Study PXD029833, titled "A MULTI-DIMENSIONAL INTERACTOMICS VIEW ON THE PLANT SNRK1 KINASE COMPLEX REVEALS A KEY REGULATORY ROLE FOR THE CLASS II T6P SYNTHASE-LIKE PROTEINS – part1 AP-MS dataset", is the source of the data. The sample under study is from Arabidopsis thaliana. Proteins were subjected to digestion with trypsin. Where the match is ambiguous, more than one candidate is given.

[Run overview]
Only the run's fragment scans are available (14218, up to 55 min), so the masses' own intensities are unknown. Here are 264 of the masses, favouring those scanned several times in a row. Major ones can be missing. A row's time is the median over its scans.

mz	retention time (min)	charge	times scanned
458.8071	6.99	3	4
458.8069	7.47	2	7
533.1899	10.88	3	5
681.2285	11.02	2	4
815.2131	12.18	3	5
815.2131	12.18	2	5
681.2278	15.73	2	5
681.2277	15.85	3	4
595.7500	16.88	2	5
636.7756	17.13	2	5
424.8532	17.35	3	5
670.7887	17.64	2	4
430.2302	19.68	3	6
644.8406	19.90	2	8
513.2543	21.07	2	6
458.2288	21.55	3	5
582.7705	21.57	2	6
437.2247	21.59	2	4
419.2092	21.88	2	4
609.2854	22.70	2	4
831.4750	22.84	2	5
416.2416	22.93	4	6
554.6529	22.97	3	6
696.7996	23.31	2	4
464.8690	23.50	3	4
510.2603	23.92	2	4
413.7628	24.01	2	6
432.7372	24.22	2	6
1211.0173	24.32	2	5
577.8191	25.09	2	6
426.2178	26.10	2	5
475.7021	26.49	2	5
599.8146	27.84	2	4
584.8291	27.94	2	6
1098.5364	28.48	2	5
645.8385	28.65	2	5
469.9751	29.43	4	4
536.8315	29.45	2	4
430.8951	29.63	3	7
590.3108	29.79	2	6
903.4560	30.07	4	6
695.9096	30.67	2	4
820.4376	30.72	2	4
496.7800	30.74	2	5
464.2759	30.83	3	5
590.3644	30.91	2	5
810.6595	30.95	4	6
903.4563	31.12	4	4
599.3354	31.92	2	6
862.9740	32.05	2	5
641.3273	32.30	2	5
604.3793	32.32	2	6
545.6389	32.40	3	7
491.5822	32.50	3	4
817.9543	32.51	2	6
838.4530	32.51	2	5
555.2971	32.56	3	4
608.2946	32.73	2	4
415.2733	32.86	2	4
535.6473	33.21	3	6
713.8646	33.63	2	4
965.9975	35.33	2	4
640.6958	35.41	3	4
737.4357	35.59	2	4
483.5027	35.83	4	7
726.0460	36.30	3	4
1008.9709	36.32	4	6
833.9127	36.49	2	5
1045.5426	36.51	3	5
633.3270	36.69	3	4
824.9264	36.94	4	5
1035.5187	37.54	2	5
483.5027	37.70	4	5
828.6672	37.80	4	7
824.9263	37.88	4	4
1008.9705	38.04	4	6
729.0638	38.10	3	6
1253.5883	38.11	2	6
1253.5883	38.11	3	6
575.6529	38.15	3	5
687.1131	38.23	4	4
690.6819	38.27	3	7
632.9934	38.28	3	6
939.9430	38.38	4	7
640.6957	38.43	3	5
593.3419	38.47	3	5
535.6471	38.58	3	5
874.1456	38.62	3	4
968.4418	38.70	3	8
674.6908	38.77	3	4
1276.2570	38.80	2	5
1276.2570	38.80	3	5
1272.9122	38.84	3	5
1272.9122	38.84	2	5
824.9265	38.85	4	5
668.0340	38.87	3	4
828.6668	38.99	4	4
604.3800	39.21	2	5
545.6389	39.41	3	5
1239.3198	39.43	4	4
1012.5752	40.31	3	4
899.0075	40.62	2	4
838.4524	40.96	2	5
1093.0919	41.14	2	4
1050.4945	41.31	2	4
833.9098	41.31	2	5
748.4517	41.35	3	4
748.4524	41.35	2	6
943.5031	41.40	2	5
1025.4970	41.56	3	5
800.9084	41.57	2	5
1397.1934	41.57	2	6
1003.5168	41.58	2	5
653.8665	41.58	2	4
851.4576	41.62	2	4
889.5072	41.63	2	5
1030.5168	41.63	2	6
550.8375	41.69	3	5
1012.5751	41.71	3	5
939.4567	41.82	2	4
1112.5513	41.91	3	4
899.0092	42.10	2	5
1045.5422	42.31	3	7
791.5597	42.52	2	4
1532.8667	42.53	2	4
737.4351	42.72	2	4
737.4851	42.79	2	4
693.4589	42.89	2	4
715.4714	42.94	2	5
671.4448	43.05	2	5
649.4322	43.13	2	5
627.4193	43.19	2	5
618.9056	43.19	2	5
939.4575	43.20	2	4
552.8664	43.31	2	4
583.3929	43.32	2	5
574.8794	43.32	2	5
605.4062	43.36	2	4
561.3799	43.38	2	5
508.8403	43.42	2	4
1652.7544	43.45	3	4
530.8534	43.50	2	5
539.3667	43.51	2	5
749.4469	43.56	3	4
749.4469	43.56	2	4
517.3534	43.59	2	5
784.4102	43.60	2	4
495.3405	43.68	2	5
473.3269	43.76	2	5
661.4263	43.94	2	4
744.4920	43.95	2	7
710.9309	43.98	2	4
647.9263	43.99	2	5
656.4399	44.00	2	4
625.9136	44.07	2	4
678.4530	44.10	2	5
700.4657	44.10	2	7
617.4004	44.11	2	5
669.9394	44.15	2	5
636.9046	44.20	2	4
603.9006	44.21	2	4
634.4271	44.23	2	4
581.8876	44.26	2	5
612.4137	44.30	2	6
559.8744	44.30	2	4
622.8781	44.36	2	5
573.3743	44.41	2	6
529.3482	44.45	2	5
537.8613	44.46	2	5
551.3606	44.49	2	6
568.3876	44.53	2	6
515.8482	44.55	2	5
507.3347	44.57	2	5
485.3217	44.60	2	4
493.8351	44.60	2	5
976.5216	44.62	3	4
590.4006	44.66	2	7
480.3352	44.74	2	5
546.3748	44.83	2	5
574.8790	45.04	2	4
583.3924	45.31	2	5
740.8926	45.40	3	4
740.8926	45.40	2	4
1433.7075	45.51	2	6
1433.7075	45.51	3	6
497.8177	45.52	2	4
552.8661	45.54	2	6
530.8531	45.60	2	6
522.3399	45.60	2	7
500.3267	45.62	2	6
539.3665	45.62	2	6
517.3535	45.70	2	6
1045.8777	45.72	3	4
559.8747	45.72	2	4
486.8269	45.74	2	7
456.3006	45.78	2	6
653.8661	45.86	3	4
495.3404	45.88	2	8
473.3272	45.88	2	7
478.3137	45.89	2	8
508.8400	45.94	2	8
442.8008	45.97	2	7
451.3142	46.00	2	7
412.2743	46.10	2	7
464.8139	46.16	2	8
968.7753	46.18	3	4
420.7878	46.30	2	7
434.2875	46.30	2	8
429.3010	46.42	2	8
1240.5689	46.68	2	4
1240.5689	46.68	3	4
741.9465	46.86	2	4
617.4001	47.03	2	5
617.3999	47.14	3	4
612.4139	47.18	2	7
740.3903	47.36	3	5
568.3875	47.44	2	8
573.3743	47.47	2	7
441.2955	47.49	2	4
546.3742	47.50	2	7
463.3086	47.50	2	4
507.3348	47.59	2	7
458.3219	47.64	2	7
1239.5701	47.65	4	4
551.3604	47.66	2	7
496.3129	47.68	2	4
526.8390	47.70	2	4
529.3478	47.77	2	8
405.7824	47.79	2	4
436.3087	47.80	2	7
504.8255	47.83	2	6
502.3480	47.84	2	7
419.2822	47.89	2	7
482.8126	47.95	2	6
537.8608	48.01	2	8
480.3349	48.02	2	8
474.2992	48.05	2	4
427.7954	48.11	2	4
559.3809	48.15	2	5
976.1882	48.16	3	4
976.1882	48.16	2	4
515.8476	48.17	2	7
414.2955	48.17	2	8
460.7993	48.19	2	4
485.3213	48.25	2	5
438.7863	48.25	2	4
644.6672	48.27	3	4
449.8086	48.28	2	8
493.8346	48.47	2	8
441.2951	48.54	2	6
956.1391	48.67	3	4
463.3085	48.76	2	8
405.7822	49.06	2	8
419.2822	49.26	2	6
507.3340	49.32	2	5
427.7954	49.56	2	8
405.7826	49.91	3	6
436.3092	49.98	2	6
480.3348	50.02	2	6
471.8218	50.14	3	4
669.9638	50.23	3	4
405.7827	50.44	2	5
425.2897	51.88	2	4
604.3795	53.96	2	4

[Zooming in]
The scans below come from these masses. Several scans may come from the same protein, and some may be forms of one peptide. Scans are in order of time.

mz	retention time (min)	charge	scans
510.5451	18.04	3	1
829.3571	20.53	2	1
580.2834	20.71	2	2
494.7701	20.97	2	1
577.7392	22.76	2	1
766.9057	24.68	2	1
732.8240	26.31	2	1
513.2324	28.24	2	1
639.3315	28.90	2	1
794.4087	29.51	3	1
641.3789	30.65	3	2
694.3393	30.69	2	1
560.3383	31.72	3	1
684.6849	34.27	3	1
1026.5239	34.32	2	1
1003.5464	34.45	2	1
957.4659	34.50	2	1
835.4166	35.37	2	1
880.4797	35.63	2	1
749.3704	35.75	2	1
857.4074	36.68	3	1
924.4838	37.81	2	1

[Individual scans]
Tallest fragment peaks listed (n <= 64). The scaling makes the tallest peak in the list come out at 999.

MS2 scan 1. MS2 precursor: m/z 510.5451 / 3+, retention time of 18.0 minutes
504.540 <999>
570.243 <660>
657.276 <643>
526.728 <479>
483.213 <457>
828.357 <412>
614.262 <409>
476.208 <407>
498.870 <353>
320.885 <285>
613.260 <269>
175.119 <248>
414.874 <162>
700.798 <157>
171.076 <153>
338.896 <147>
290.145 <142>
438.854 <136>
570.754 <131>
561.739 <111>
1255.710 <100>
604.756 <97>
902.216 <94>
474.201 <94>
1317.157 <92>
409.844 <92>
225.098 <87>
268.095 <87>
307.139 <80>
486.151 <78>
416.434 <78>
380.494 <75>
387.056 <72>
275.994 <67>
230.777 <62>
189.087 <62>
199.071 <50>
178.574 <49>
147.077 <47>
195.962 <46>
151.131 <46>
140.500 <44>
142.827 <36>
Candidate: ESSSSSHSQHGEDR
Chance of being right: 0.99
Protein: Predicted proline-rich protein (At4g28300, Q9M0H8)
Annotated peaks: 175.119 y1, 189.087 a2, 199.071 b2-H2O, 225.098 int(SH), 290.145 y2, 307.139 y5^2, 474.201 y8-H2O^2, 476.208 y4, 483.213 y8^2, 504.540 precursor-H2O^3, 526.728 y9^2, 570.243 y10^2, 604.756 y11-H2O^2, 657.276 y12^2, 700.798 y13^2, 828.357 y7

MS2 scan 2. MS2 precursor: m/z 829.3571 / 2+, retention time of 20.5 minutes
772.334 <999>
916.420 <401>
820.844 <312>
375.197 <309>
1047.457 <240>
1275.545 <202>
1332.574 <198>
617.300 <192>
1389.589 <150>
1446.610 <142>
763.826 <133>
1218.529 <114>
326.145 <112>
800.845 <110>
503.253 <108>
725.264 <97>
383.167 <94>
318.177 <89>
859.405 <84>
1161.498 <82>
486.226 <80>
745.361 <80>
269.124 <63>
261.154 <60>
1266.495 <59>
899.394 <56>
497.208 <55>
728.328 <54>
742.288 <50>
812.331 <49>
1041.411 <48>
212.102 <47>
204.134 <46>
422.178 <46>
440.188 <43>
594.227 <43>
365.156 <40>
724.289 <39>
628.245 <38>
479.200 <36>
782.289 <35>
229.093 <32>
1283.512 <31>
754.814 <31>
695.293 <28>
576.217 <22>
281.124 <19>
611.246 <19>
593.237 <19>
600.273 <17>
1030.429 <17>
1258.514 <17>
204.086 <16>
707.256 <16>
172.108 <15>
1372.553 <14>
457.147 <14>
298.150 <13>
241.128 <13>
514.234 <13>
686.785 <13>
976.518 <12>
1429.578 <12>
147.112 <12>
Candidate: GGPGGGGGNMGNQNQGGGGK
Chance of being right: 0.99
Protein: Heavy metal-associated isoprenylated plant protein 33 (HIPP33, F4JZL7)
Annotated peaks: 147.112 y1, 204.134 y2, 212.102 b3, 229.093 int(GGN), 241.128 a4, 261.154 y3, 269.124 b4, 298.150 a5, 318.177 y4, 326.145 b5, 365.156 b6-H2O, 375.197 y5, 383.167 b6, 422.178 b7-H2O, 440.188 b7, 479.200 b8-H2O, 486.226 y6-NH3, 497.208 b8, 503.253 y6, 593.237 b9-H2O, 594.227 b9-NH3, 600.273 y7-NH3, 611.246 b9, 617.300 y7, 686.785 y16-NH3^2, 695.293 y16^2, 724.289 b10-H2O, 725.264 b10-NH3, 728.328 y8-NH3, 742.288 b10, 745.361 y8, 763.826 y18-NH3^2, 772.334 y18^2, 782.289 b11-NH3, 800.845 y19^2, 820.844 precursor-NH3^2, 859.405 y9, 899.394 y10-NH3, 916.420 y10, 1030.429 y11-NH3, 1041.411 b13, 1047.457 y11, 1161.498 y12, 1218.529 y13, 1258.514 y14-NH3, 1266.495 b15-NH3, 1275.545 y14, 1283.512 b15, 1332.574 y15, 1372.553 y16-NH3, 1389.589 y16, 1429.578 y17-NH3, 1446.610 y17

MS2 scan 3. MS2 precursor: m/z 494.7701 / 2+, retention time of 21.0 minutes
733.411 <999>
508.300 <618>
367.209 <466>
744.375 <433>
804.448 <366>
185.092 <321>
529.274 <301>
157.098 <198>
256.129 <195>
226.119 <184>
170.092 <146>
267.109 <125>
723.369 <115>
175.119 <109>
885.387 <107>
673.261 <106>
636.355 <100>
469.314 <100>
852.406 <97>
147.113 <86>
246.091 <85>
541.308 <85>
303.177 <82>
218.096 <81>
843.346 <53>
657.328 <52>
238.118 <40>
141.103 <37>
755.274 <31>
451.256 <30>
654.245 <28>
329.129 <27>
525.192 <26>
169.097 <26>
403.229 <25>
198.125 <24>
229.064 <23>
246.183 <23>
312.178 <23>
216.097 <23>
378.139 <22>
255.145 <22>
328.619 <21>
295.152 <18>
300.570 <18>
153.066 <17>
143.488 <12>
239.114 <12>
Candidate: SPAPQPVHR
Chance of being right: 0.99
Protein: CHCH domain protein (AT12CYS-1, F4KDN4)
Annotated peaks: 141.103 int(PA-CO), 157.098 a2, 169.097 int(PA), 175.119 y1, 185.092 b2, 198.125 int(PQ-CO), 226.119 int(PQ), 238.118 b3-H2O, 256.129 b3, 295.152 y2-NH3, 312.178 y2, 367.209 y6^2, 451.256 y8^2, 508.300 y4, 636.355 y5, 733.411 y6, 804.448 y7

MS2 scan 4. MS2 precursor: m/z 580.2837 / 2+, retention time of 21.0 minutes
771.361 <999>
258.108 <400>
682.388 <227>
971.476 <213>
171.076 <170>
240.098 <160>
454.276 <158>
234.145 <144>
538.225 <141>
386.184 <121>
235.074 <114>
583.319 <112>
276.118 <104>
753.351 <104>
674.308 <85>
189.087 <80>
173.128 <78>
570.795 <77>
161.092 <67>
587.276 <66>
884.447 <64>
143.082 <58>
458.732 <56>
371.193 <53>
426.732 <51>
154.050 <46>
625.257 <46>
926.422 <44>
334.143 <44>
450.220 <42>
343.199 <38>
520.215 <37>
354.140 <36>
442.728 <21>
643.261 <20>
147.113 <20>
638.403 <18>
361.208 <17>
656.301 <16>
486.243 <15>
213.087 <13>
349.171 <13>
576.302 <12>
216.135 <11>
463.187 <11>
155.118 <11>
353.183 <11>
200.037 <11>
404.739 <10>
Candidate: STSLPSHTDSK
Chance of being right: 0.99
Protein: Expressed protein (At2g25670, Q9SL96)
Annotated peaks: 147.113 y1, 161.092 a2, 171.076 b2-H2O, 189.087 b2, 216.135 y2-H2O, 234.145 y2, 258.108 b3-H2O, 276.118 b3, 349.171 y3, 354.140 int(HTD), 371.193 b4-H2O, 386.184 y7^2, 442.728 y8^2, 450.220 y4, 486.243 y9^2, 538.225 int(PSHTD), 587.276 y5, 625.257 int(PSHTDS), 656.301 y6-H2O, 674.308 y6, 753.351 y7-H2O, 771.361 y7, 884.447 y8, 926.422 b9, 971.476 y9

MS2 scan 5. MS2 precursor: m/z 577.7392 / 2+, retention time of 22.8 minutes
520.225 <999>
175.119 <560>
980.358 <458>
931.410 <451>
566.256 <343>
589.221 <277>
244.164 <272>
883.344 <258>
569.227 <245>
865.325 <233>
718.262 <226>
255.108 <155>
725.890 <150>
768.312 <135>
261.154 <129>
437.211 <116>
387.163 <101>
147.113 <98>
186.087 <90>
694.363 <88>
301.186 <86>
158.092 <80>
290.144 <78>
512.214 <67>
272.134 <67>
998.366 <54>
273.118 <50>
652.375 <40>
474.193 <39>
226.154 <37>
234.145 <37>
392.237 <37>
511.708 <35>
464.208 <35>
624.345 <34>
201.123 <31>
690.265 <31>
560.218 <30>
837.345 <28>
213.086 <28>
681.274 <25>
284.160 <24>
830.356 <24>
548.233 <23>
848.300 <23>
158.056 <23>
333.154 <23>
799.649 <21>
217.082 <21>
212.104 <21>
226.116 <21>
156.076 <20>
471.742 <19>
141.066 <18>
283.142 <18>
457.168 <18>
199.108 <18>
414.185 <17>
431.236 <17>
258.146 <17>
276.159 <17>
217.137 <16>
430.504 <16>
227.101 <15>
Candidate: DRDSDEFDR
Chance of being right: 0.99
Protein: RRM domain-containing protein (AN1_LOCUS1429, A0A654EBF5)
Annotated peaks: 158.092 y1-NH3, 175.119 y1, 255.108 b2-NH3, 272.134 b2, 273.118 y2-NH3, 290.144 y2, 387.163 b3, 437.211 y3, 457.168 b4-NH3, 474.193 b4, 511.708 y8-NH3^2, 520.225 y8^2, 566.256 y4, 569.227 precursor-NH3^2, 589.221 b5, 681.274 y5, 690.265 a6, 718.262 b6, 768.312 y6, 848.300 b7-NH3, 865.325 b7, 883.344 y7, 980.358 b8

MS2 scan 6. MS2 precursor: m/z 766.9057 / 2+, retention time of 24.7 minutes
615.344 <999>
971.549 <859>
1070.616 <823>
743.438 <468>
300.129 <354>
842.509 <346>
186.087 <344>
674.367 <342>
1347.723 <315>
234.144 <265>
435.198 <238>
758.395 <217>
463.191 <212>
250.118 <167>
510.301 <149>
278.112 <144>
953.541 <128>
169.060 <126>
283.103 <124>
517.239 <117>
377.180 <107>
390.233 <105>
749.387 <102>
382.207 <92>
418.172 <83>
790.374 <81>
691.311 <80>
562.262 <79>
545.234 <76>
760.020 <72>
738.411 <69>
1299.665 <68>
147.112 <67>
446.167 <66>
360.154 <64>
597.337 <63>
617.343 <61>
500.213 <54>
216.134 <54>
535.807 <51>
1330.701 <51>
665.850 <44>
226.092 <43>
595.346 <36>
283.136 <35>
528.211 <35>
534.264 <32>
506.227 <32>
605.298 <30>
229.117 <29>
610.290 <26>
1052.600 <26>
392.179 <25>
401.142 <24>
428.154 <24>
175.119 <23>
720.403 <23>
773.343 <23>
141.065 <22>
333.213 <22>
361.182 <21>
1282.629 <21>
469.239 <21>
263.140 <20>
Candidate: GQNYVEVKPQGVSK
Chance of being right: 0.99
Protein: Alpha,alpha-trehalose-phosphate synthase [UDP-forming] 6 (TPS6, Q94AH8)
Annotated peaks: 147.112 y1, 169.060 b2-NH3, 186.087 b2, 216.134 y2-H2O, 229.117 int(VE), 234.144 y2, 250.118 int(NY-CO), 263.140 int(YV), 278.112 int(NY), 283.103 b3-NH3, 300.129 b3, 333.213 y3, 377.180 int(NYV), 382.207 int(PQGV), 390.233 y4, 392.179 int(YVE), 435.198 a4, 446.167 b4-NH3, 463.191 b4, 469.239 int(PQGVS), 506.227 int(NYVE), 534.264 a5, 535.807 y10^2, 545.234 b5-NH3, 562.262 b5, 597.337 y6-H2O, 615.344 y6, 617.343 y11^2, 665.850 y12-NH3^2, 674.367 y12^2, 743.438 y7, 758.395 precursor-NH3^2, 773.343 b7-NH3, 790.374 b7, 842.509 y8, 953.541 y9-H2O, 971.549 y9, 1052.600 y10-H2O, 1070.616 y10, 1282.629 b12-NH3, 1299.665 b12, 1330.701 y12-NH3, 1347.723 y12

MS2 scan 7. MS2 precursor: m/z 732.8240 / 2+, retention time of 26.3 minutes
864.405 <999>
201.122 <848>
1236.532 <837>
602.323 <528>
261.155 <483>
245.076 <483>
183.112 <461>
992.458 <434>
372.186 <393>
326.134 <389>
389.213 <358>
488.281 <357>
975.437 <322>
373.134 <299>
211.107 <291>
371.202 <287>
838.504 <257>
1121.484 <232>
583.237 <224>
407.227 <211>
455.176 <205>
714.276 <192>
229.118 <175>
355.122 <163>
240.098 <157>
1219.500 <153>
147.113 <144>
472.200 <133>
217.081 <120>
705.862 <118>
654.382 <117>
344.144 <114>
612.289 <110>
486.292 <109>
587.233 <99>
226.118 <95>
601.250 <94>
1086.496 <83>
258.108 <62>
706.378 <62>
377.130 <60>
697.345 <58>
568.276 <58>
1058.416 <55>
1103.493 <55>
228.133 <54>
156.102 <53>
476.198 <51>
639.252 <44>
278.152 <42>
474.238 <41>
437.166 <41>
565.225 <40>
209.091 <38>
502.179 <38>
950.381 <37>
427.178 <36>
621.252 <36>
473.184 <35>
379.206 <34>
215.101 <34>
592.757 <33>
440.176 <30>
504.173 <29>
Candidate: EVDEQMMNVQNK
Chance of being right: 0.99
Protein: Tubulin beta-9 chain (TUBB9, P29517)
Annotated peaks: 147.113 y1, 201.122 a2, 211.107 b2-H2O, 215.101 int(VD), 217.081 int(DE-CO), 228.133 int(VQ), 229.118 b2, 240.098 int(EQ-H2O), 245.076 int(DE), 258.108 int(EQ), 261.155 y2, 326.134 b3-H2O, 344.144 b3, 355.122 int(DEQ-H2O), 371.202 y3-H2O, 372.186 y3-NH3, 373.134 int(DEQ), 377.130 int(MMN), 389.213 y3, 455.176 b4-H2O, 472.200 int(VDEQ), 473.184 b4, 476.198 int(MMNV), 488.281 y4, 504.173 int(DEQM), 583.237 b5-H2O, 601.250 b5, 602.323 y5, 714.276 b6-H2O, 864.405 y7, 975.437 y8-NH3, 992.458 y8, 1058.416 b9-H2O, 1103.493 y9-H2O, 1219.500 y10-NH3, 1236.532 y10

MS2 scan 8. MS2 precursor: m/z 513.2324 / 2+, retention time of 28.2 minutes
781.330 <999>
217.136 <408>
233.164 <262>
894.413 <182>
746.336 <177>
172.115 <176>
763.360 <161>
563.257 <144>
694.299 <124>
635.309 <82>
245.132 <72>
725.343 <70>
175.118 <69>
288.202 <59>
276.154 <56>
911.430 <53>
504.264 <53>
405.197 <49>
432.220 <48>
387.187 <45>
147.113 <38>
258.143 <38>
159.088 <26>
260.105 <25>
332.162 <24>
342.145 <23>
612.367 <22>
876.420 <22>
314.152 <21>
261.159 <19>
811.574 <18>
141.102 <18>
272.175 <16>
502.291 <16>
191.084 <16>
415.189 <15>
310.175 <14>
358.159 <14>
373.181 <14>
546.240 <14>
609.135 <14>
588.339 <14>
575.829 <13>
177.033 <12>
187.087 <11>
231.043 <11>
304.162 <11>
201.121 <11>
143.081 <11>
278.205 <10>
Candidate: MLSMMQER
Chance of being right: 0.99
Protein: Alpha,alpha-trehalose-phosphate synthase [UDP-forming] 6 (TPS6, Q94AH8)
Annotated peaks: 175.118 y1, 201.121 int(LS), 217.136 a2, 245.132 b2, 260.105 int(MQ), 304.162 y2, 314.152 b3-H2O, 332.162 b3, 415.189 y3-NH3, 432.220 y3, 563.257 y4, 694.299 y5, 781.330 y6, 894.413 y7

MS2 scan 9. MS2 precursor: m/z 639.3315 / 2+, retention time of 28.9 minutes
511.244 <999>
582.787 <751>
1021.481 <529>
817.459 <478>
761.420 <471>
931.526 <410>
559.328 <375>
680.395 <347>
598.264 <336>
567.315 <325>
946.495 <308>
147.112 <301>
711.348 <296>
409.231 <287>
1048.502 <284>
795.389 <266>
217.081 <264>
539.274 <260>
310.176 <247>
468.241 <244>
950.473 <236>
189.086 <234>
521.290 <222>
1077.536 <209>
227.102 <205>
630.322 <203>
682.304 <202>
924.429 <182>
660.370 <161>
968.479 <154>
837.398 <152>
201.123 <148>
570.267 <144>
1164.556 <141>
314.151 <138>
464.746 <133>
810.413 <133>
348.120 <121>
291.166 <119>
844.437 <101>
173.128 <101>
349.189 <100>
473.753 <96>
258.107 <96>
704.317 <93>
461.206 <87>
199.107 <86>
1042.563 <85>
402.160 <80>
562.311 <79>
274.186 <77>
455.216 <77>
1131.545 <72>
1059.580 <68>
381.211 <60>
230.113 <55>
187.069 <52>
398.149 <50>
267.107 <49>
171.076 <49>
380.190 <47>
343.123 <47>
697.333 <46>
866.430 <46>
Candidate: LSMEHIVSAYK
Chance of being right: 0.99
Protein: Alpha,alpha-trehalose-phosphate synthase [UDP-forming] 6 (TPS6, Q94AH8)
Annotated peaks: 147.112 y1, 173.128 a2, 201.123 b2, 267.107 int(EH), 310.176 y2, 314.151 b3-H2O, 348.120 int(SME), 380.190 int(EHI), 381.211 y3, 398.149 int(MEH), 409.231 y7^2, 461.206 b4, 464.746 y8-H2O^2, 468.241 y4, 473.753 y8^2, 539.274 y9^2, 567.315 y5, 570.267 a5, 582.787 y10^2, 598.264 b5, 630.322 precursor-H2O^2, 680.395 y6, 711.348 b6, 810.413 b7, 817.459 y7, 946.495 y8, 950.473 b9-H2O, 968.479 b9, 1077.536 y9, 1131.545 b10

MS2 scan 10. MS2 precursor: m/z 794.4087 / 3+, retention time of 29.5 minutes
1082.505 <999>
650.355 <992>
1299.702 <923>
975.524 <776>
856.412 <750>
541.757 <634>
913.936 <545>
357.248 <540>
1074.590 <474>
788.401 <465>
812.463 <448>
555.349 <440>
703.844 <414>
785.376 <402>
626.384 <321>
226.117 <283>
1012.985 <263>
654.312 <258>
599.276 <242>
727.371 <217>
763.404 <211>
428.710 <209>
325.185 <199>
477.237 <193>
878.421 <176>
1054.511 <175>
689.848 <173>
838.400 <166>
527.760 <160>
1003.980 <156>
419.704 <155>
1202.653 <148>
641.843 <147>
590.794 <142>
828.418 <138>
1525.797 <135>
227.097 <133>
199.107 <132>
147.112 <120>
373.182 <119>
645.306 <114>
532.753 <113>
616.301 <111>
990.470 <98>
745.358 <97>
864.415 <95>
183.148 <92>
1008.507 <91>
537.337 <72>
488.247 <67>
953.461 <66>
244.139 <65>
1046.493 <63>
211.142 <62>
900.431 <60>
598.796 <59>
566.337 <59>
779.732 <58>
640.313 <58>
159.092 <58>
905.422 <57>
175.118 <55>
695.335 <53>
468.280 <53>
Candidate: SREPEKEPEPQVYWAPTPLK
Chance of being right: 0.99
Protein: Expressed protein (At2g25670, Q9SL96)
Annotated peaks: 147.112 y1, 159.092 immonium W, 183.148 int(PL-CO), 199.107 int(PT), 211.142 int(PL), 226.117 int(PQ), 244.139 b2, 325.185 int(PQV), 357.248 y3, 373.182 b3, 419.704 b7-H2O^2, 428.710 b7^2, 477.237 b8^2, 488.247 int(PQVY), 532.753 b9-H2O^2, 537.337 y5-H2O, 541.757 b9^2, 555.349 y5, 599.276 b5, 626.384 y6, 641.843 y11-NH3^2, 645.306 b11-H2O^2, 650.355 y11^2, 654.312 b11^2, 695.335 b12-NH3^2, 703.844 b12^2, 727.371 b6, 745.358 int(PQVYWA), 763.404 y13^2, 785.376 b13^2, 788.401 precursor-H2O^3, 812.463 y7, 828.418 a7, 838.400 b7-H2O, 856.412 b7, 878.421 b14^2, 905.422 b15-NH3^2, 913.936 b15^2, 953.461 b8, 975.524 y8, 1003.980 b17-H2O^2, 1012.985 b17^2, 1054.511 a9, 1074.590 y9, 1082.505 b9, 1202.653 y10, 1299.702 y11, 1525.797 y13

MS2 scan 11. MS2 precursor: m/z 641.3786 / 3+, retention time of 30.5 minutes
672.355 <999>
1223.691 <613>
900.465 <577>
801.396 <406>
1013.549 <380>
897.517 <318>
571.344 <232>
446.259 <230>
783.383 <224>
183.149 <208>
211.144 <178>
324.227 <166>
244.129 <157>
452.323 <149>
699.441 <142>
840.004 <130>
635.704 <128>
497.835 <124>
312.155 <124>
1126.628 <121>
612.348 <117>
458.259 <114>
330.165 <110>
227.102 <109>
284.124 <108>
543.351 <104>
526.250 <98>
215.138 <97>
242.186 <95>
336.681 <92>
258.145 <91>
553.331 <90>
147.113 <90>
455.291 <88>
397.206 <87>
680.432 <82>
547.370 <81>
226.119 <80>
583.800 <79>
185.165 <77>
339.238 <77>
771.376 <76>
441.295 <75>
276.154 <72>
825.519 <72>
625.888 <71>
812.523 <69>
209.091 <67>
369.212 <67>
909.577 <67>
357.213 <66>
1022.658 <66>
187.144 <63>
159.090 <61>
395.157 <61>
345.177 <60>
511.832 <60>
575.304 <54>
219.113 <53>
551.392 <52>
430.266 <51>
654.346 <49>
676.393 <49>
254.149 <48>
Candidate: KDTIIKPLLVEPEGLEK
Chance of being right: 0.99
Protein: Alpha-2-macroglobulin (A2M, Q7SIH1, Bos taurus), a common contaminant
Annotated peaks: 147.113 y1, 183.149 int(PL-CO), 187.144 int(TI-CO), 211.144 int(PL), 215.138 int(TI), 226.119 b2-H2O, 227.102 b2-NH3, 242.186 int(IK), 244.129 b2, 258.145 y2-H2O, 276.154 y2, 284.124 int(PEG), 312.155 int(DTI-H2O), 324.227 int(PLL), 330.165 int(DTI), 336.681 y6^2, 339.238 int(IKP), 345.177 b3, 397.206 int(PEGL), 430.266 a4, 446.259 y4, 452.323 int(IIKP), 455.291 b8^2, 458.259 b4, 511.832 b9^2, 526.250 int(PEGLE), 543.351 a5, 553.331 b5-H2O, 571.344 b5, 575.304 y5, 612.348 y11^2, 625.888 b11^2, 635.704 precursor-NH3^3, 654.346 y6-H2O, 672.355 y6, 676.393 y12^2, 699.441 b6, 783.383 y7-H2O, 801.396 y7, 840.004 y15^2, 897.517 y16^2, 900.465 y8, 909.577 b8, 1013.549 y9, 1022.658 b9, 1126.628 y10, 1223.691 y11

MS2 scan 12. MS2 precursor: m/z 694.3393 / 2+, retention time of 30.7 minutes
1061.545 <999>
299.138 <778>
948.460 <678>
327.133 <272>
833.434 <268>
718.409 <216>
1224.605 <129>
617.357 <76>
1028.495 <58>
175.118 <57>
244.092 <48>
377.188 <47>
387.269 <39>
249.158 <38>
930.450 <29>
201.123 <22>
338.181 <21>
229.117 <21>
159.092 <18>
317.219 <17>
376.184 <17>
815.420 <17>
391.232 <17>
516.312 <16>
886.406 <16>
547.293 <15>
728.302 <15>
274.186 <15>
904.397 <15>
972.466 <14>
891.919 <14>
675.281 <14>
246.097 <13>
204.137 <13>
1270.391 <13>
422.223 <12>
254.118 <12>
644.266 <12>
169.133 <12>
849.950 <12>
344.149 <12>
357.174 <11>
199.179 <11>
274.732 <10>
Candidate: YYLDDTTEIVR
Chance of being right: 0.99
Protein: Alpha,alpha-trehalose-phosphate synthase [UDP-forming] 6 (TPS6, Q94AH8)
Annotated peaks: 175.118 y1, 201.123 int(LD-CO), 229.117 int(LD), 274.186 y2, 299.138 a2, 327.133 b2, 387.269 y3, 516.312 y4, 617.357 y5, 718.409 y6, 815.420 y7-H2O, 833.434 y7, 930.450 y8-H2O, 948.460 y8, 1061.545 y9, 1224.605 y10

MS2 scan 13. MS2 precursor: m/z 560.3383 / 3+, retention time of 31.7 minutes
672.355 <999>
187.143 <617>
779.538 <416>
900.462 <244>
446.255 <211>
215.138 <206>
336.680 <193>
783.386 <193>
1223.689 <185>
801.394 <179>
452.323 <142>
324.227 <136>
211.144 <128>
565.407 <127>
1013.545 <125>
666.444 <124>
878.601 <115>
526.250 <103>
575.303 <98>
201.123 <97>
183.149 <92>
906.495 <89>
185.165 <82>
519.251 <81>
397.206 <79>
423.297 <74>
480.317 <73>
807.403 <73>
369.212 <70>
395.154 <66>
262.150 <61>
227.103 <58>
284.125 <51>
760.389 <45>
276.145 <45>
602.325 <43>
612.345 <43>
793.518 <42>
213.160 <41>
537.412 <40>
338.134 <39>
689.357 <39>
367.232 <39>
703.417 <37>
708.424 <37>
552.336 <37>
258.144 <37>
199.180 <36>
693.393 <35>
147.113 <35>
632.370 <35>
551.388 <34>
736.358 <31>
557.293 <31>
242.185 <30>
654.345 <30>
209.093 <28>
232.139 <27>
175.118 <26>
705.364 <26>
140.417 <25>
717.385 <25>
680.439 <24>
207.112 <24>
Relative to scan 11, this peptide measures about 243.12 Da lighter. Shared peaks include scan 11's y5, y6, y6^2, y7, y8, y9, y11 and y11^2. Moved by the same mass: that scan's b4 to 215.138 (b2 here), b8 to 666.444 (b6 here), b9 to 779.538 (b7 here).
Candidate: TIIKPLLVEPEGLEK
Chance of being right: 0.99
Protein: Alpha-2-macroglobulin (A2M, Q7SIH1, Bos taurus), a common contaminant
Annotated peaks: 147.113 y1, 183.149 int(PL-CO), 185.165 int(LV-CO), 187.143 a2, 211.144 int(PL), 213.160 int(LV), 215.138 b2, 227.103 int(EP), 242.185 int(IK), 258.144 y2-H2O, 284.125 int(PEG), 324.227 int(PLL), 336.680 y6^2, 397.206 int(PEGL), 423.297 int(PLLV), 446.255 y4, 452.323 int(IIKP), 526.250 int(PEGLE), 552.336 int(PLLVE), 557.293 y5-H2O, 575.303 y5, 612.345 y11^2, 654.345 y6-H2O, 666.444 b6, 672.355 y6, 779.538 b7, 783.386 y7-H2O, 801.394 y7, 878.601 b8, 900.462 y8, 1013.545 y9, 1223.689 y11

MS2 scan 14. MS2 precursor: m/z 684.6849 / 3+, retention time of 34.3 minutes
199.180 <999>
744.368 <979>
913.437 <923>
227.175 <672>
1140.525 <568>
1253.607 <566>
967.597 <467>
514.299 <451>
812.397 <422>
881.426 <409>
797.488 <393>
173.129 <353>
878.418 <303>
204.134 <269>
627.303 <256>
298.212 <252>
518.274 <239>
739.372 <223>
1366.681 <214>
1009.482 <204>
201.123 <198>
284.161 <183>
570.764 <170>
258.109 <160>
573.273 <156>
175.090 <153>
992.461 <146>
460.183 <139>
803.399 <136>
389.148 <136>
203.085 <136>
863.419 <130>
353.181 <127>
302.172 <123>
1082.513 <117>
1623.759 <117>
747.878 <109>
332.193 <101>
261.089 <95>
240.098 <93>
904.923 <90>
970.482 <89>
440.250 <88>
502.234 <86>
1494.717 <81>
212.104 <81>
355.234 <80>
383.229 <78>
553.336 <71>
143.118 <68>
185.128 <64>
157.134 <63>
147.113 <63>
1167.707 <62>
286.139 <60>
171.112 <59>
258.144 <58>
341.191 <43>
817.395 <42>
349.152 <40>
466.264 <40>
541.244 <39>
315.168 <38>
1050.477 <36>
Candidate: LLAMEQLLMQHPEWQGK
Chance of being right: 0.99
Protein: Alpha,alpha-trehalose-phosphate synthase [UDP-forming] 6 (TPS6, Q94AH8)
Annotated peaks: 147.113 y1, 157.134 int(LA-CO), 175.090 int(AM-CO), 185.128 int(LA), 199.180 a2, 203.085 int(AM), 204.134 y2, 227.175 b2, 240.098 int(EQ-H2O), 258.109 int(EQ), 261.089 int(ME), 298.212 b3, 315.168 y3-NH3, 332.193 y3, 355.234 int(QLL), 389.148 int(MEQ), 460.183 int(AMEQ), 502.234 int(MEQL), 518.274 y4, 570.764 y9^2, 627.303 y10^2, 739.372 y12-NH3^2, 744.368 y6, 747.878 y12^2, 803.399 y13-H2O^2, 812.397 y13^2, 863.419 y7-H2O, 881.426 y7, 904.923 y15-NH3^2, 913.437 y15^2, 992.461 y8-NH3, 1009.482 y8, 1140.525 y9, 1253.607 y10, 1366.681 y11

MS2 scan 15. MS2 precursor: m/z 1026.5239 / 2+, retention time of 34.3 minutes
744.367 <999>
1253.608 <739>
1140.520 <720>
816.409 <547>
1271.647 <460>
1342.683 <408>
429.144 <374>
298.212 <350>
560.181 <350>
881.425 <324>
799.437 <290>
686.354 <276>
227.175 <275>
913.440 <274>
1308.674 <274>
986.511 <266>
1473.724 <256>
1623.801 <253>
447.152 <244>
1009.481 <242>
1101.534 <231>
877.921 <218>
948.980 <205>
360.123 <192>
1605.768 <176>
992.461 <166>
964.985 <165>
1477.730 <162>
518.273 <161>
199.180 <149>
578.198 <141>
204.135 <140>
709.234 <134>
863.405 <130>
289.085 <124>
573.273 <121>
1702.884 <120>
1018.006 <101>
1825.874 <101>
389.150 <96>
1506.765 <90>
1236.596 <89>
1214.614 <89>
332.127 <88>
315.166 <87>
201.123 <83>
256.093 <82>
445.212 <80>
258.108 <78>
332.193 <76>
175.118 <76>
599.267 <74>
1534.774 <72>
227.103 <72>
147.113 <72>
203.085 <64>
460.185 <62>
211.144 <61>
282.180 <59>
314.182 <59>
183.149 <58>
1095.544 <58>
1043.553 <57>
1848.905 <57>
Same neutral mass as scan 14, in a different charge state and at about the same time. Recurring here: scan 14's y3, y4, y6, y7, y8, y9, y10 and y15^2.
Candidate: LLAMEQLLMQHPEWQGK
Chance of being right: 0.99
Protein: Alpha,alpha-trehalose-phosphate synthase [UDP-forming] 6 (TPS6, Q94AH8)
Annotated peaks: 147.113 y1, 199.180 a2, 203.085 int(AM), 204.135 y2, 227.103 int(PE), 227.175 b2, 258.108 int(EQ), 298.212 b3, 314.182 y3-H2O, 315.166 y3-NH3, 332.127 int(AME), 332.193 y3, 389.150 int(MEQ), 445.212 int(LAME), 460.185 int(AMEQ), 518.273 y4, 686.354 b6, 744.367 y6, 799.437 b7, 877.921 y14^2, 881.425 y7, 913.440 y15^2, 992.461 y8-NH3, 1009.481 y8, 1018.006 precursor-NH3^2, 1043.553 b9, 1140.520 y9, 1253.608 y10, 1308.674 b11, 1477.730 y12-NH3, 1534.774 b13, 1605.768 y13-H2O, 1623.801 y13, 1825.874 y15, 1848.905 b15

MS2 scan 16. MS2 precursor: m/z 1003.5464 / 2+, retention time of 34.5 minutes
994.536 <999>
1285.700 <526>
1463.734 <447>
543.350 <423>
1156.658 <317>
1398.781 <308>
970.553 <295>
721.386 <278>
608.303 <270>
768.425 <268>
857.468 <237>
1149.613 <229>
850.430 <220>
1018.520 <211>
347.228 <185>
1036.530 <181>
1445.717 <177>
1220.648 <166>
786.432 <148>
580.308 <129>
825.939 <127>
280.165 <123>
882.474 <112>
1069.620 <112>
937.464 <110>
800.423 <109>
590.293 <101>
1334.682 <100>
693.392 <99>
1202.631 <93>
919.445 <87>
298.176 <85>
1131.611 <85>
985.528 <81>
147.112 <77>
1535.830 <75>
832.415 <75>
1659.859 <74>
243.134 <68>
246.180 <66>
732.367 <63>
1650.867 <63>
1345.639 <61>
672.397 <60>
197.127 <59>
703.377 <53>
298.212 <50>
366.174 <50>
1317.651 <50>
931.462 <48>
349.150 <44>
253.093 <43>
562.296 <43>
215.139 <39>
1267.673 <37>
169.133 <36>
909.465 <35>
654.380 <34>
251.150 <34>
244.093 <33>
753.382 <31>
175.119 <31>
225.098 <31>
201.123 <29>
Candidate: ELLDHLESVLANEPVTVK
Chance of being right: 0.99
Protein: Alpha,alpha-trehalose-phosphate synthase [UDP-forming] 6 (TPS6, Q94AH8)
Annotated peaks: 147.112 y1, 169.133 int(PV-CO), 197.127 int(PV), 201.123 int(VT), 215.139 a2, 225.098 int(DH-CO), 243.134 b2, 244.093 int(NE), 246.180 y2, 251.150 int(HL), 253.093 int(DH), 280.165 int(PVT-H2O), 298.176 int(PVT), 347.228 y3, 366.174 int(LDH), 543.350 y5, 580.308 a5, 590.293 b5-H2O, 608.303 b5, 654.380 y6-H2O, 672.397 y6, 693.392 a6, 703.377 b6-H2O, 721.386 b6, 732.367 b13^2, 768.425 y14^2, 786.432 y7, 825.939 y15^2, 832.415 b7-H2O, 850.430 b7, 857.468 y8, 882.474 y16^2, 909.465 a8, 919.445 b8-H2O, 937.464 b8, 970.553 y9, 994.536 precursor-H2O^2, 1018.520 b9-H2O, 1036.530 b9, 1069.620 y10, 1131.611 b10-H2O, 1149.613 b10, 1156.658 y11, 1202.631 b11-H2O, 1220.648 b11, 1267.673 y12-H2O, 1285.700 y12, 1317.651 b12-NH3, 1334.682 b12, 1398.781 y13, 1445.717 b13-H2O, 1463.734 b13, 1535.830 y14, 1650.867 y15, 1659.859 b15

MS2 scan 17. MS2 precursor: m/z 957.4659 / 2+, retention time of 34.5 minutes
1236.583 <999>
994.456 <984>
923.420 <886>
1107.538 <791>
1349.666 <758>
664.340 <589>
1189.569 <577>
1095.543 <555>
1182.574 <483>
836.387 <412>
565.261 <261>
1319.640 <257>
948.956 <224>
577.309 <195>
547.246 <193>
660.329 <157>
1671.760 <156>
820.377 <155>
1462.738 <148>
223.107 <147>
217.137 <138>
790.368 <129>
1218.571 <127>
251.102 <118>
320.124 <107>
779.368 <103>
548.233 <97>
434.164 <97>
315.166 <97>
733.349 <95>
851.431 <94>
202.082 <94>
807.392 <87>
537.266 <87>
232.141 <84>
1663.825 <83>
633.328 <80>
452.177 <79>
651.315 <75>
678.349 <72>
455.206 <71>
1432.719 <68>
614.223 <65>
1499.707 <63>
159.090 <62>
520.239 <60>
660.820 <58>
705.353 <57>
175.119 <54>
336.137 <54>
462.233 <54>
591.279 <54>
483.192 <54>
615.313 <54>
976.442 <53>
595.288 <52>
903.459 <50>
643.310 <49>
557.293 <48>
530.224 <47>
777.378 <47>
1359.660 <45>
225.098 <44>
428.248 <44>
Candidate: SYSNLLELASGDSPTFGR
Chance of being right: 0.99
Protein: Alpha,alpha-trehalose-phosphate synthase [UDP-forming] 6 (TPS6, Q94AH8)
Annotated peaks: 175.119 y1, 202.082 int(SN), 223.107 a2, 232.141 y2, 251.102 b2, 315.166 int(SNL), 320.124 b3-H2O, 428.248 int(SNLL), 434.164 b4-H2O, 452.177 b4, 537.266 a5, 547.246 b5-H2O, 548.233 b5-NH3, 565.261 b5, 577.309 y5, 660.329 b6-H2O, 664.340 y6, 678.349 b6, 779.368 y7, 790.368 b7-NH3, 807.392 b7, 836.387 y8, 923.420 y9, 948.956 precursor-NH3^2, 976.442 y10-H2O, 994.456 y10, 1107.538 y11, 1218.571 y12-H2O, 1236.583 y12, 1349.666 y13, 1462.738 y14, 1663.825 y16
Apparently also in the isolation window: MGFFLHSPFPSSEIYR, charge 2, m/z 957.96; its peaks: 336.137 b3, 733.349 b6, 820.377 b7, 1095.543 y9, 1182.574 y10, 1319.640 y11, 1432.719 y12

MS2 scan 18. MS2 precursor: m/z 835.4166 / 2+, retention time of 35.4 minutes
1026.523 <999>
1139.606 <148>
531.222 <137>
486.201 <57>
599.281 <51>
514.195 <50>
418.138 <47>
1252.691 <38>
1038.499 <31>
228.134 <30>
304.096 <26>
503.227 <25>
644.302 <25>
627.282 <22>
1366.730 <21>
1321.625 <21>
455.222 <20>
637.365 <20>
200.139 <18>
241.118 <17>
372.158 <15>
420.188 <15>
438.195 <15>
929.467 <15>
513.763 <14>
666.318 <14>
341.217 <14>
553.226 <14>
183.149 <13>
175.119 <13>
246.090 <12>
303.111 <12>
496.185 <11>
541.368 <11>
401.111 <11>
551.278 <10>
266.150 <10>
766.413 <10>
Candidate: DGMNLIPYEYIVSR
Chance of being right: 0.99
Protein: Alpha,alpha-trehalose-phosphate synthase [UDP-forming] 6 (TPS6, Q94AH8)
Annotated peaks: 175.119 y1, 200.139 int(NL-CO), 228.134 int(NL), 246.090 int(MN), 303.111 int(GMN), 304.096 b3, 341.217 int(NLI), 401.111 b4-NH3, 418.138 b4, 503.227 a5, 513.763 y8^2, 514.195 b5-NH3, 531.222 b5, 553.226 int(PYEY), 627.282 b6-NH3, 637.365 y5, 644.302 b6, 766.413 y6, 929.467 y7, 1026.523 y8, 1139.606 y9, 1252.691 y10, 1366.730 y11

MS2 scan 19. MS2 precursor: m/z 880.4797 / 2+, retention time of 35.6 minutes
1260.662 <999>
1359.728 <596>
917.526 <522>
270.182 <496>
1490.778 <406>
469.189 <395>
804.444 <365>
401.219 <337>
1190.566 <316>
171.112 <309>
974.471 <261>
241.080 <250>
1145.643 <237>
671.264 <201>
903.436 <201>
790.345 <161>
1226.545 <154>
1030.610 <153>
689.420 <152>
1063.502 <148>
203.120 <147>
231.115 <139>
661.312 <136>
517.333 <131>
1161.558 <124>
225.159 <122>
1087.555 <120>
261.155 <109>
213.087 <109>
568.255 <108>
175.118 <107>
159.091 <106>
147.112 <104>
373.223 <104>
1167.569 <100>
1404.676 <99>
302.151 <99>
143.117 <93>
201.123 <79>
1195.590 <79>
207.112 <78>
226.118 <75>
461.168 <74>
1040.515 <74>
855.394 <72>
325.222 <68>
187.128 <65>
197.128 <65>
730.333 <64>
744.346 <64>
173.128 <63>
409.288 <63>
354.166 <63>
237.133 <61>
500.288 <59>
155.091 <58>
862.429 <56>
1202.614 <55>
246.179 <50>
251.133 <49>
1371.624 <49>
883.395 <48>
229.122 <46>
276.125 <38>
Candidate: VAVMVDDIIDTAGTIVK
Chance of being right: 0.99
Protein: Ribose-phosphate pyrophosphokinase 2, chloroplastic (PRS2, Q42583)
Annotated peaks: 143.117 a2, 147.112 y1, 171.112 b2, 203.120 int(VM-CO), 231.115 int(VM), 246.179 y2, 270.182 b3, 302.151 int(AVM), 373.223 a4, 401.219 b4, 461.168 int(MVDD), 500.288 b5, 517.333 y5, 689.420 y7, 730.333 b7, 804.444 y8, 917.526 y9, 1030.610 y10, 1145.643 y11, 1260.662 y12, 1359.728 y13, 1490.778 y14

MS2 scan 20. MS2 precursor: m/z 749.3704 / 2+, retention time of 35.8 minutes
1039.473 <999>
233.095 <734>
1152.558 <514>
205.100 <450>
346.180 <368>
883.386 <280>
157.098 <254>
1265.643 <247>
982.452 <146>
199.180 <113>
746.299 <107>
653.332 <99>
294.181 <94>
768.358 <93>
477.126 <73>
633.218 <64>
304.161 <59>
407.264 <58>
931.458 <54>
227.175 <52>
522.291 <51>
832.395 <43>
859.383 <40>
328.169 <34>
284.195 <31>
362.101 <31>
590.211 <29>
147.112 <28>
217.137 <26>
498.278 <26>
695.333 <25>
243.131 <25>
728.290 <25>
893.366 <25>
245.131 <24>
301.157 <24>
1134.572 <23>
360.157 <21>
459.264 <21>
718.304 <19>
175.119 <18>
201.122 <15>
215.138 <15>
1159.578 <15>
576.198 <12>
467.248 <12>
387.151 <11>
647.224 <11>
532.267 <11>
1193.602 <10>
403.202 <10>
Candidate: TMLLGVDDMDIFK
Chance of being right: 0.99
Protein: Alpha,alpha-trehalose-phosphate synthase [UDP-forming] 6 (TPS6, Q94AH8)
Annotated peaks: 147.112 y1, 157.098 int(GV), 199.180 int(LL-CO), 205.100 a2, 217.137 int(ML-CO), 227.175 int(LL), 233.095 b2, 245.131 int(ML), 284.195 int(LLG), 294.181 y2, 328.169 b3-H2O, 346.180 b3, 360.157 int(MDI), 362.101 int(DDM), 387.151 int(GVDD), 407.264 y3, 459.264 b4, 477.126 int(DDMD), 498.278 b5-H2O, 522.291 y4, 653.332 y5, 768.358 y6, 883.386 y7, 982.452 y8, 1039.473 y9, 1152.558 y10, 1265.643 y11

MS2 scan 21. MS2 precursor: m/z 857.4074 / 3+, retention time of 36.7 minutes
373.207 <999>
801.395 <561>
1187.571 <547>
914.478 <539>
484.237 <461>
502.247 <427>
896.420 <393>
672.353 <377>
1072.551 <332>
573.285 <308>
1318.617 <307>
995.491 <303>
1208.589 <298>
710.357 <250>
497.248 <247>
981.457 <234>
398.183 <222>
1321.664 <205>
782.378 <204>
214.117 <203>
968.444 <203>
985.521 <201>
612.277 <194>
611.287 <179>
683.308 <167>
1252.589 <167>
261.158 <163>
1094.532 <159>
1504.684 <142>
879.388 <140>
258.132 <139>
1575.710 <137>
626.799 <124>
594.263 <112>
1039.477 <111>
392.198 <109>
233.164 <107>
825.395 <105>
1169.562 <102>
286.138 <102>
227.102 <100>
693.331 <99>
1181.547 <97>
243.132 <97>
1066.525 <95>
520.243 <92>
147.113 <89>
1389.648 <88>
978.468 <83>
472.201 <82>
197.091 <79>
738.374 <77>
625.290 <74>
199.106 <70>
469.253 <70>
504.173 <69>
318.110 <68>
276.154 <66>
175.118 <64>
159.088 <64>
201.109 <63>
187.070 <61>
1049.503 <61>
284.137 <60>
Candidate: VNPWNVDAVADAMDSALEVAEPEK
Chance of being right: 0.99
Protein: Alpha,alpha-trehalose-phosphate synthase [UDP-forming] 6 (TPS6, Q94AH8)
Annotated peaks: 147.113 y1, 187.070 int(DA), 197.091 b2-NH3, 199.106 int(EP-CO), 214.117 b2, 227.102 int(EP), 243.132 int(LE), 276.154 y2, 284.137 int(PW), 286.138 int(VDA), 318.110 int(DAM), 373.207 y3, 392.198 y7-H2O^2, 398.183 int(NPW), 469.253 a4, 484.237 y4-H2O, 497.248 b4, 502.247 y4, 573.285 y5, 594.263 b5-NH3, 611.287 b5, 612.277 int(PWNVD), 672.353 y6, 683.308 int(PWNVDA), 693.331 b6-NH3, 710.357 b6, 801.395 y7, 879.388 b8-NH3, 896.420 b8, 914.478 y8, 978.468 b9-NH3, 985.521 y9, 995.491 b9, 1049.503 b10-NH3, 1066.525 b10, 1072.551 y10, 1169.562 y11-H2O, 1181.547 b11, 1187.571 y11, 1252.589 b12, 1318.617 y12, 1389.648 y13, 1504.684 y14, 1575.710 y15
Apparently also in the isolation window: FLMLNLNEIESSFR, charge 2, m/z 856.94; its peaks: 175.118 y1, 261.158 b2, 625.290 y5, 738.374 y6, 981.457 y8, 1208.589 y10, 1321.664 y11

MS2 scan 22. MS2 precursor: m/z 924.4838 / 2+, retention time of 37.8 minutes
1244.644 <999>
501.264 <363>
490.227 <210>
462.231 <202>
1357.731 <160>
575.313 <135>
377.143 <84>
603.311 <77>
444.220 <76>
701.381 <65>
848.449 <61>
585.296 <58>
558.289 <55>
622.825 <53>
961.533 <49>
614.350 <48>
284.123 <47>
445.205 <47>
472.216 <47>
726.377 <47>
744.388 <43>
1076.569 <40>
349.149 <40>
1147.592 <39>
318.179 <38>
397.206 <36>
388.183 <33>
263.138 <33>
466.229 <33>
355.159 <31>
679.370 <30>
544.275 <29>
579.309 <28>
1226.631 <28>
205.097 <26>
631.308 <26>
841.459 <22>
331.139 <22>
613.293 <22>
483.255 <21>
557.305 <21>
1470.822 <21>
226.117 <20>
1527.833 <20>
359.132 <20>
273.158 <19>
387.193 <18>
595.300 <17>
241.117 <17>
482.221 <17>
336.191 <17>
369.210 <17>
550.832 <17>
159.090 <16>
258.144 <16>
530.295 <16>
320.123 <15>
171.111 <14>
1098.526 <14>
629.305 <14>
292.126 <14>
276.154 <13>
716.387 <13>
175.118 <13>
Candidate: N(+0.98)GFGLLPADIFSLPQEK selected as M+1
Chance of being right: 0.90
Protein: hypothetical protein (AT9943_LOCUS3624, A0A7G2DZW6)
Annotated peaks: 171.111 int(GL), 205.097 int(GF), 226.117 int(PQ), 258.144 y2-H2O, 276.154 y2, 284.123 int(PAD), 292.126 a3, 318.179 int(FGL), 320.123 b3, 349.149 a4, 355.159 int(PQE), 359.132 b4-H2O, 377.143 b4, 397.206 int(LPAD), 462.231 a5, 472.216 b5-H2O, 483.255 y4-H2O, 490.227 b5, 501.264 y4, 544.275 int(PADIF), 575.313 a6, 585.296 b6-H2O, 603.311 b6, 614.350 y5, 622.825 y11^2, 631.308 int(PADIFS), 679.370 y12^2, 701.381 y6, 848.449 y7, 961.533 y8, 1076.569 y9, 1147.592 y10, 1226.631 y11-H2O, 1244.644 y11, 1357.731 y12, 1470.822 y13, 1527.833 y14

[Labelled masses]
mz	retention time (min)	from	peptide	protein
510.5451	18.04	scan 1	ESSSSSHSQHGEDR	Predicted proline-rich protein (Q9M0H8)
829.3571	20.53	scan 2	GGPGGGGGNMGNQNQGGGGK	HIPP33
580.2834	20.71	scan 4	STSLPSHTDSK	Expressed protein (Q9SL96)
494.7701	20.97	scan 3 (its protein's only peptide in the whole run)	SPAPQPVHR	AT12CYS-1 (rests on one peptide)
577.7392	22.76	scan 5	DRDSDEFDR	RRM domain-containing protein (A0A654EBF5)
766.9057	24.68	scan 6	GQNYVEVKPQGVSK	TPS6
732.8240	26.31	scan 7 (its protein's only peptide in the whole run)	EVDEQMMNVQNK	TUBB9 (rests on one peptide)
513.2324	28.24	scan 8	MLSMMQER	TPS6
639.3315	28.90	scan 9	LSMEHIVSAYK	TPS6
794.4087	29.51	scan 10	SREPEKEPEPQVYWAPTPLK	Expressed protein (Q9SL96)
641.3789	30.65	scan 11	KDTIIKPLLVEPEGLEK	A2M of Bos taurus, a contaminant
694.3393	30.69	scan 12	YYLDDTTEIVR	TPS6
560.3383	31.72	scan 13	TIIKPLLVEPEGLEK	A2M of Bos taurus, a contaminant
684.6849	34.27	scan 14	LLAMEQLLMQHPEWQGK	TPS6
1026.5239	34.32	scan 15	LLAMEQLLMQHPEWQGK	TPS6
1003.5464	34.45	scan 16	ELLDHLESVLANEPVTVK	TPS6
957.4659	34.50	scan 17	SYSNLLELASGDSPTFGR	TPS6
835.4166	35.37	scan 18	DGMNLIPYEYIVSR	TPS6
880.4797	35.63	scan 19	VAVMVDDIIDTAGTIVK	PRS2
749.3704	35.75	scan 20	TMLLGVDDMDIFK	TPS6
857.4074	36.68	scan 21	VNPWNVDAVADAMDSALEVAEPEK	TPS6
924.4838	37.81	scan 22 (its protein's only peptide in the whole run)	N(+0.98)GFGLLPADIFSLPQEK selected as M+1	hypothetical protein (A0A7G2DZW6) (rests on one peptide)

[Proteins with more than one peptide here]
- Scans 4 and 10: 2 peptides of Expressed protein (At2g25670, Q9SL96). These scans cover residues 45-64 and 92-102 of its 318 residues.
- Scans 6, 8, 9, 12, 14, 15, 16, 17, 18, 20 and 21: 10 peptides of Alpha,alpha-trehalose-phosphate synthase [UDP-forming] 6 (TPS6, Q94AH8). These scans cover residues 5-22, 345-357, 363-379, 451-464, 505-528, 588-598, 737-754, 756-769, 776-783 and 835-845 of its 860 residues.
- Scans 11 and 13: 2 peptides of Alpha-2-macroglobulin (A2M, Q7SIH1, Bos taurus), a common contaminant. These scans cover residues 897-913 of its 1510 residues.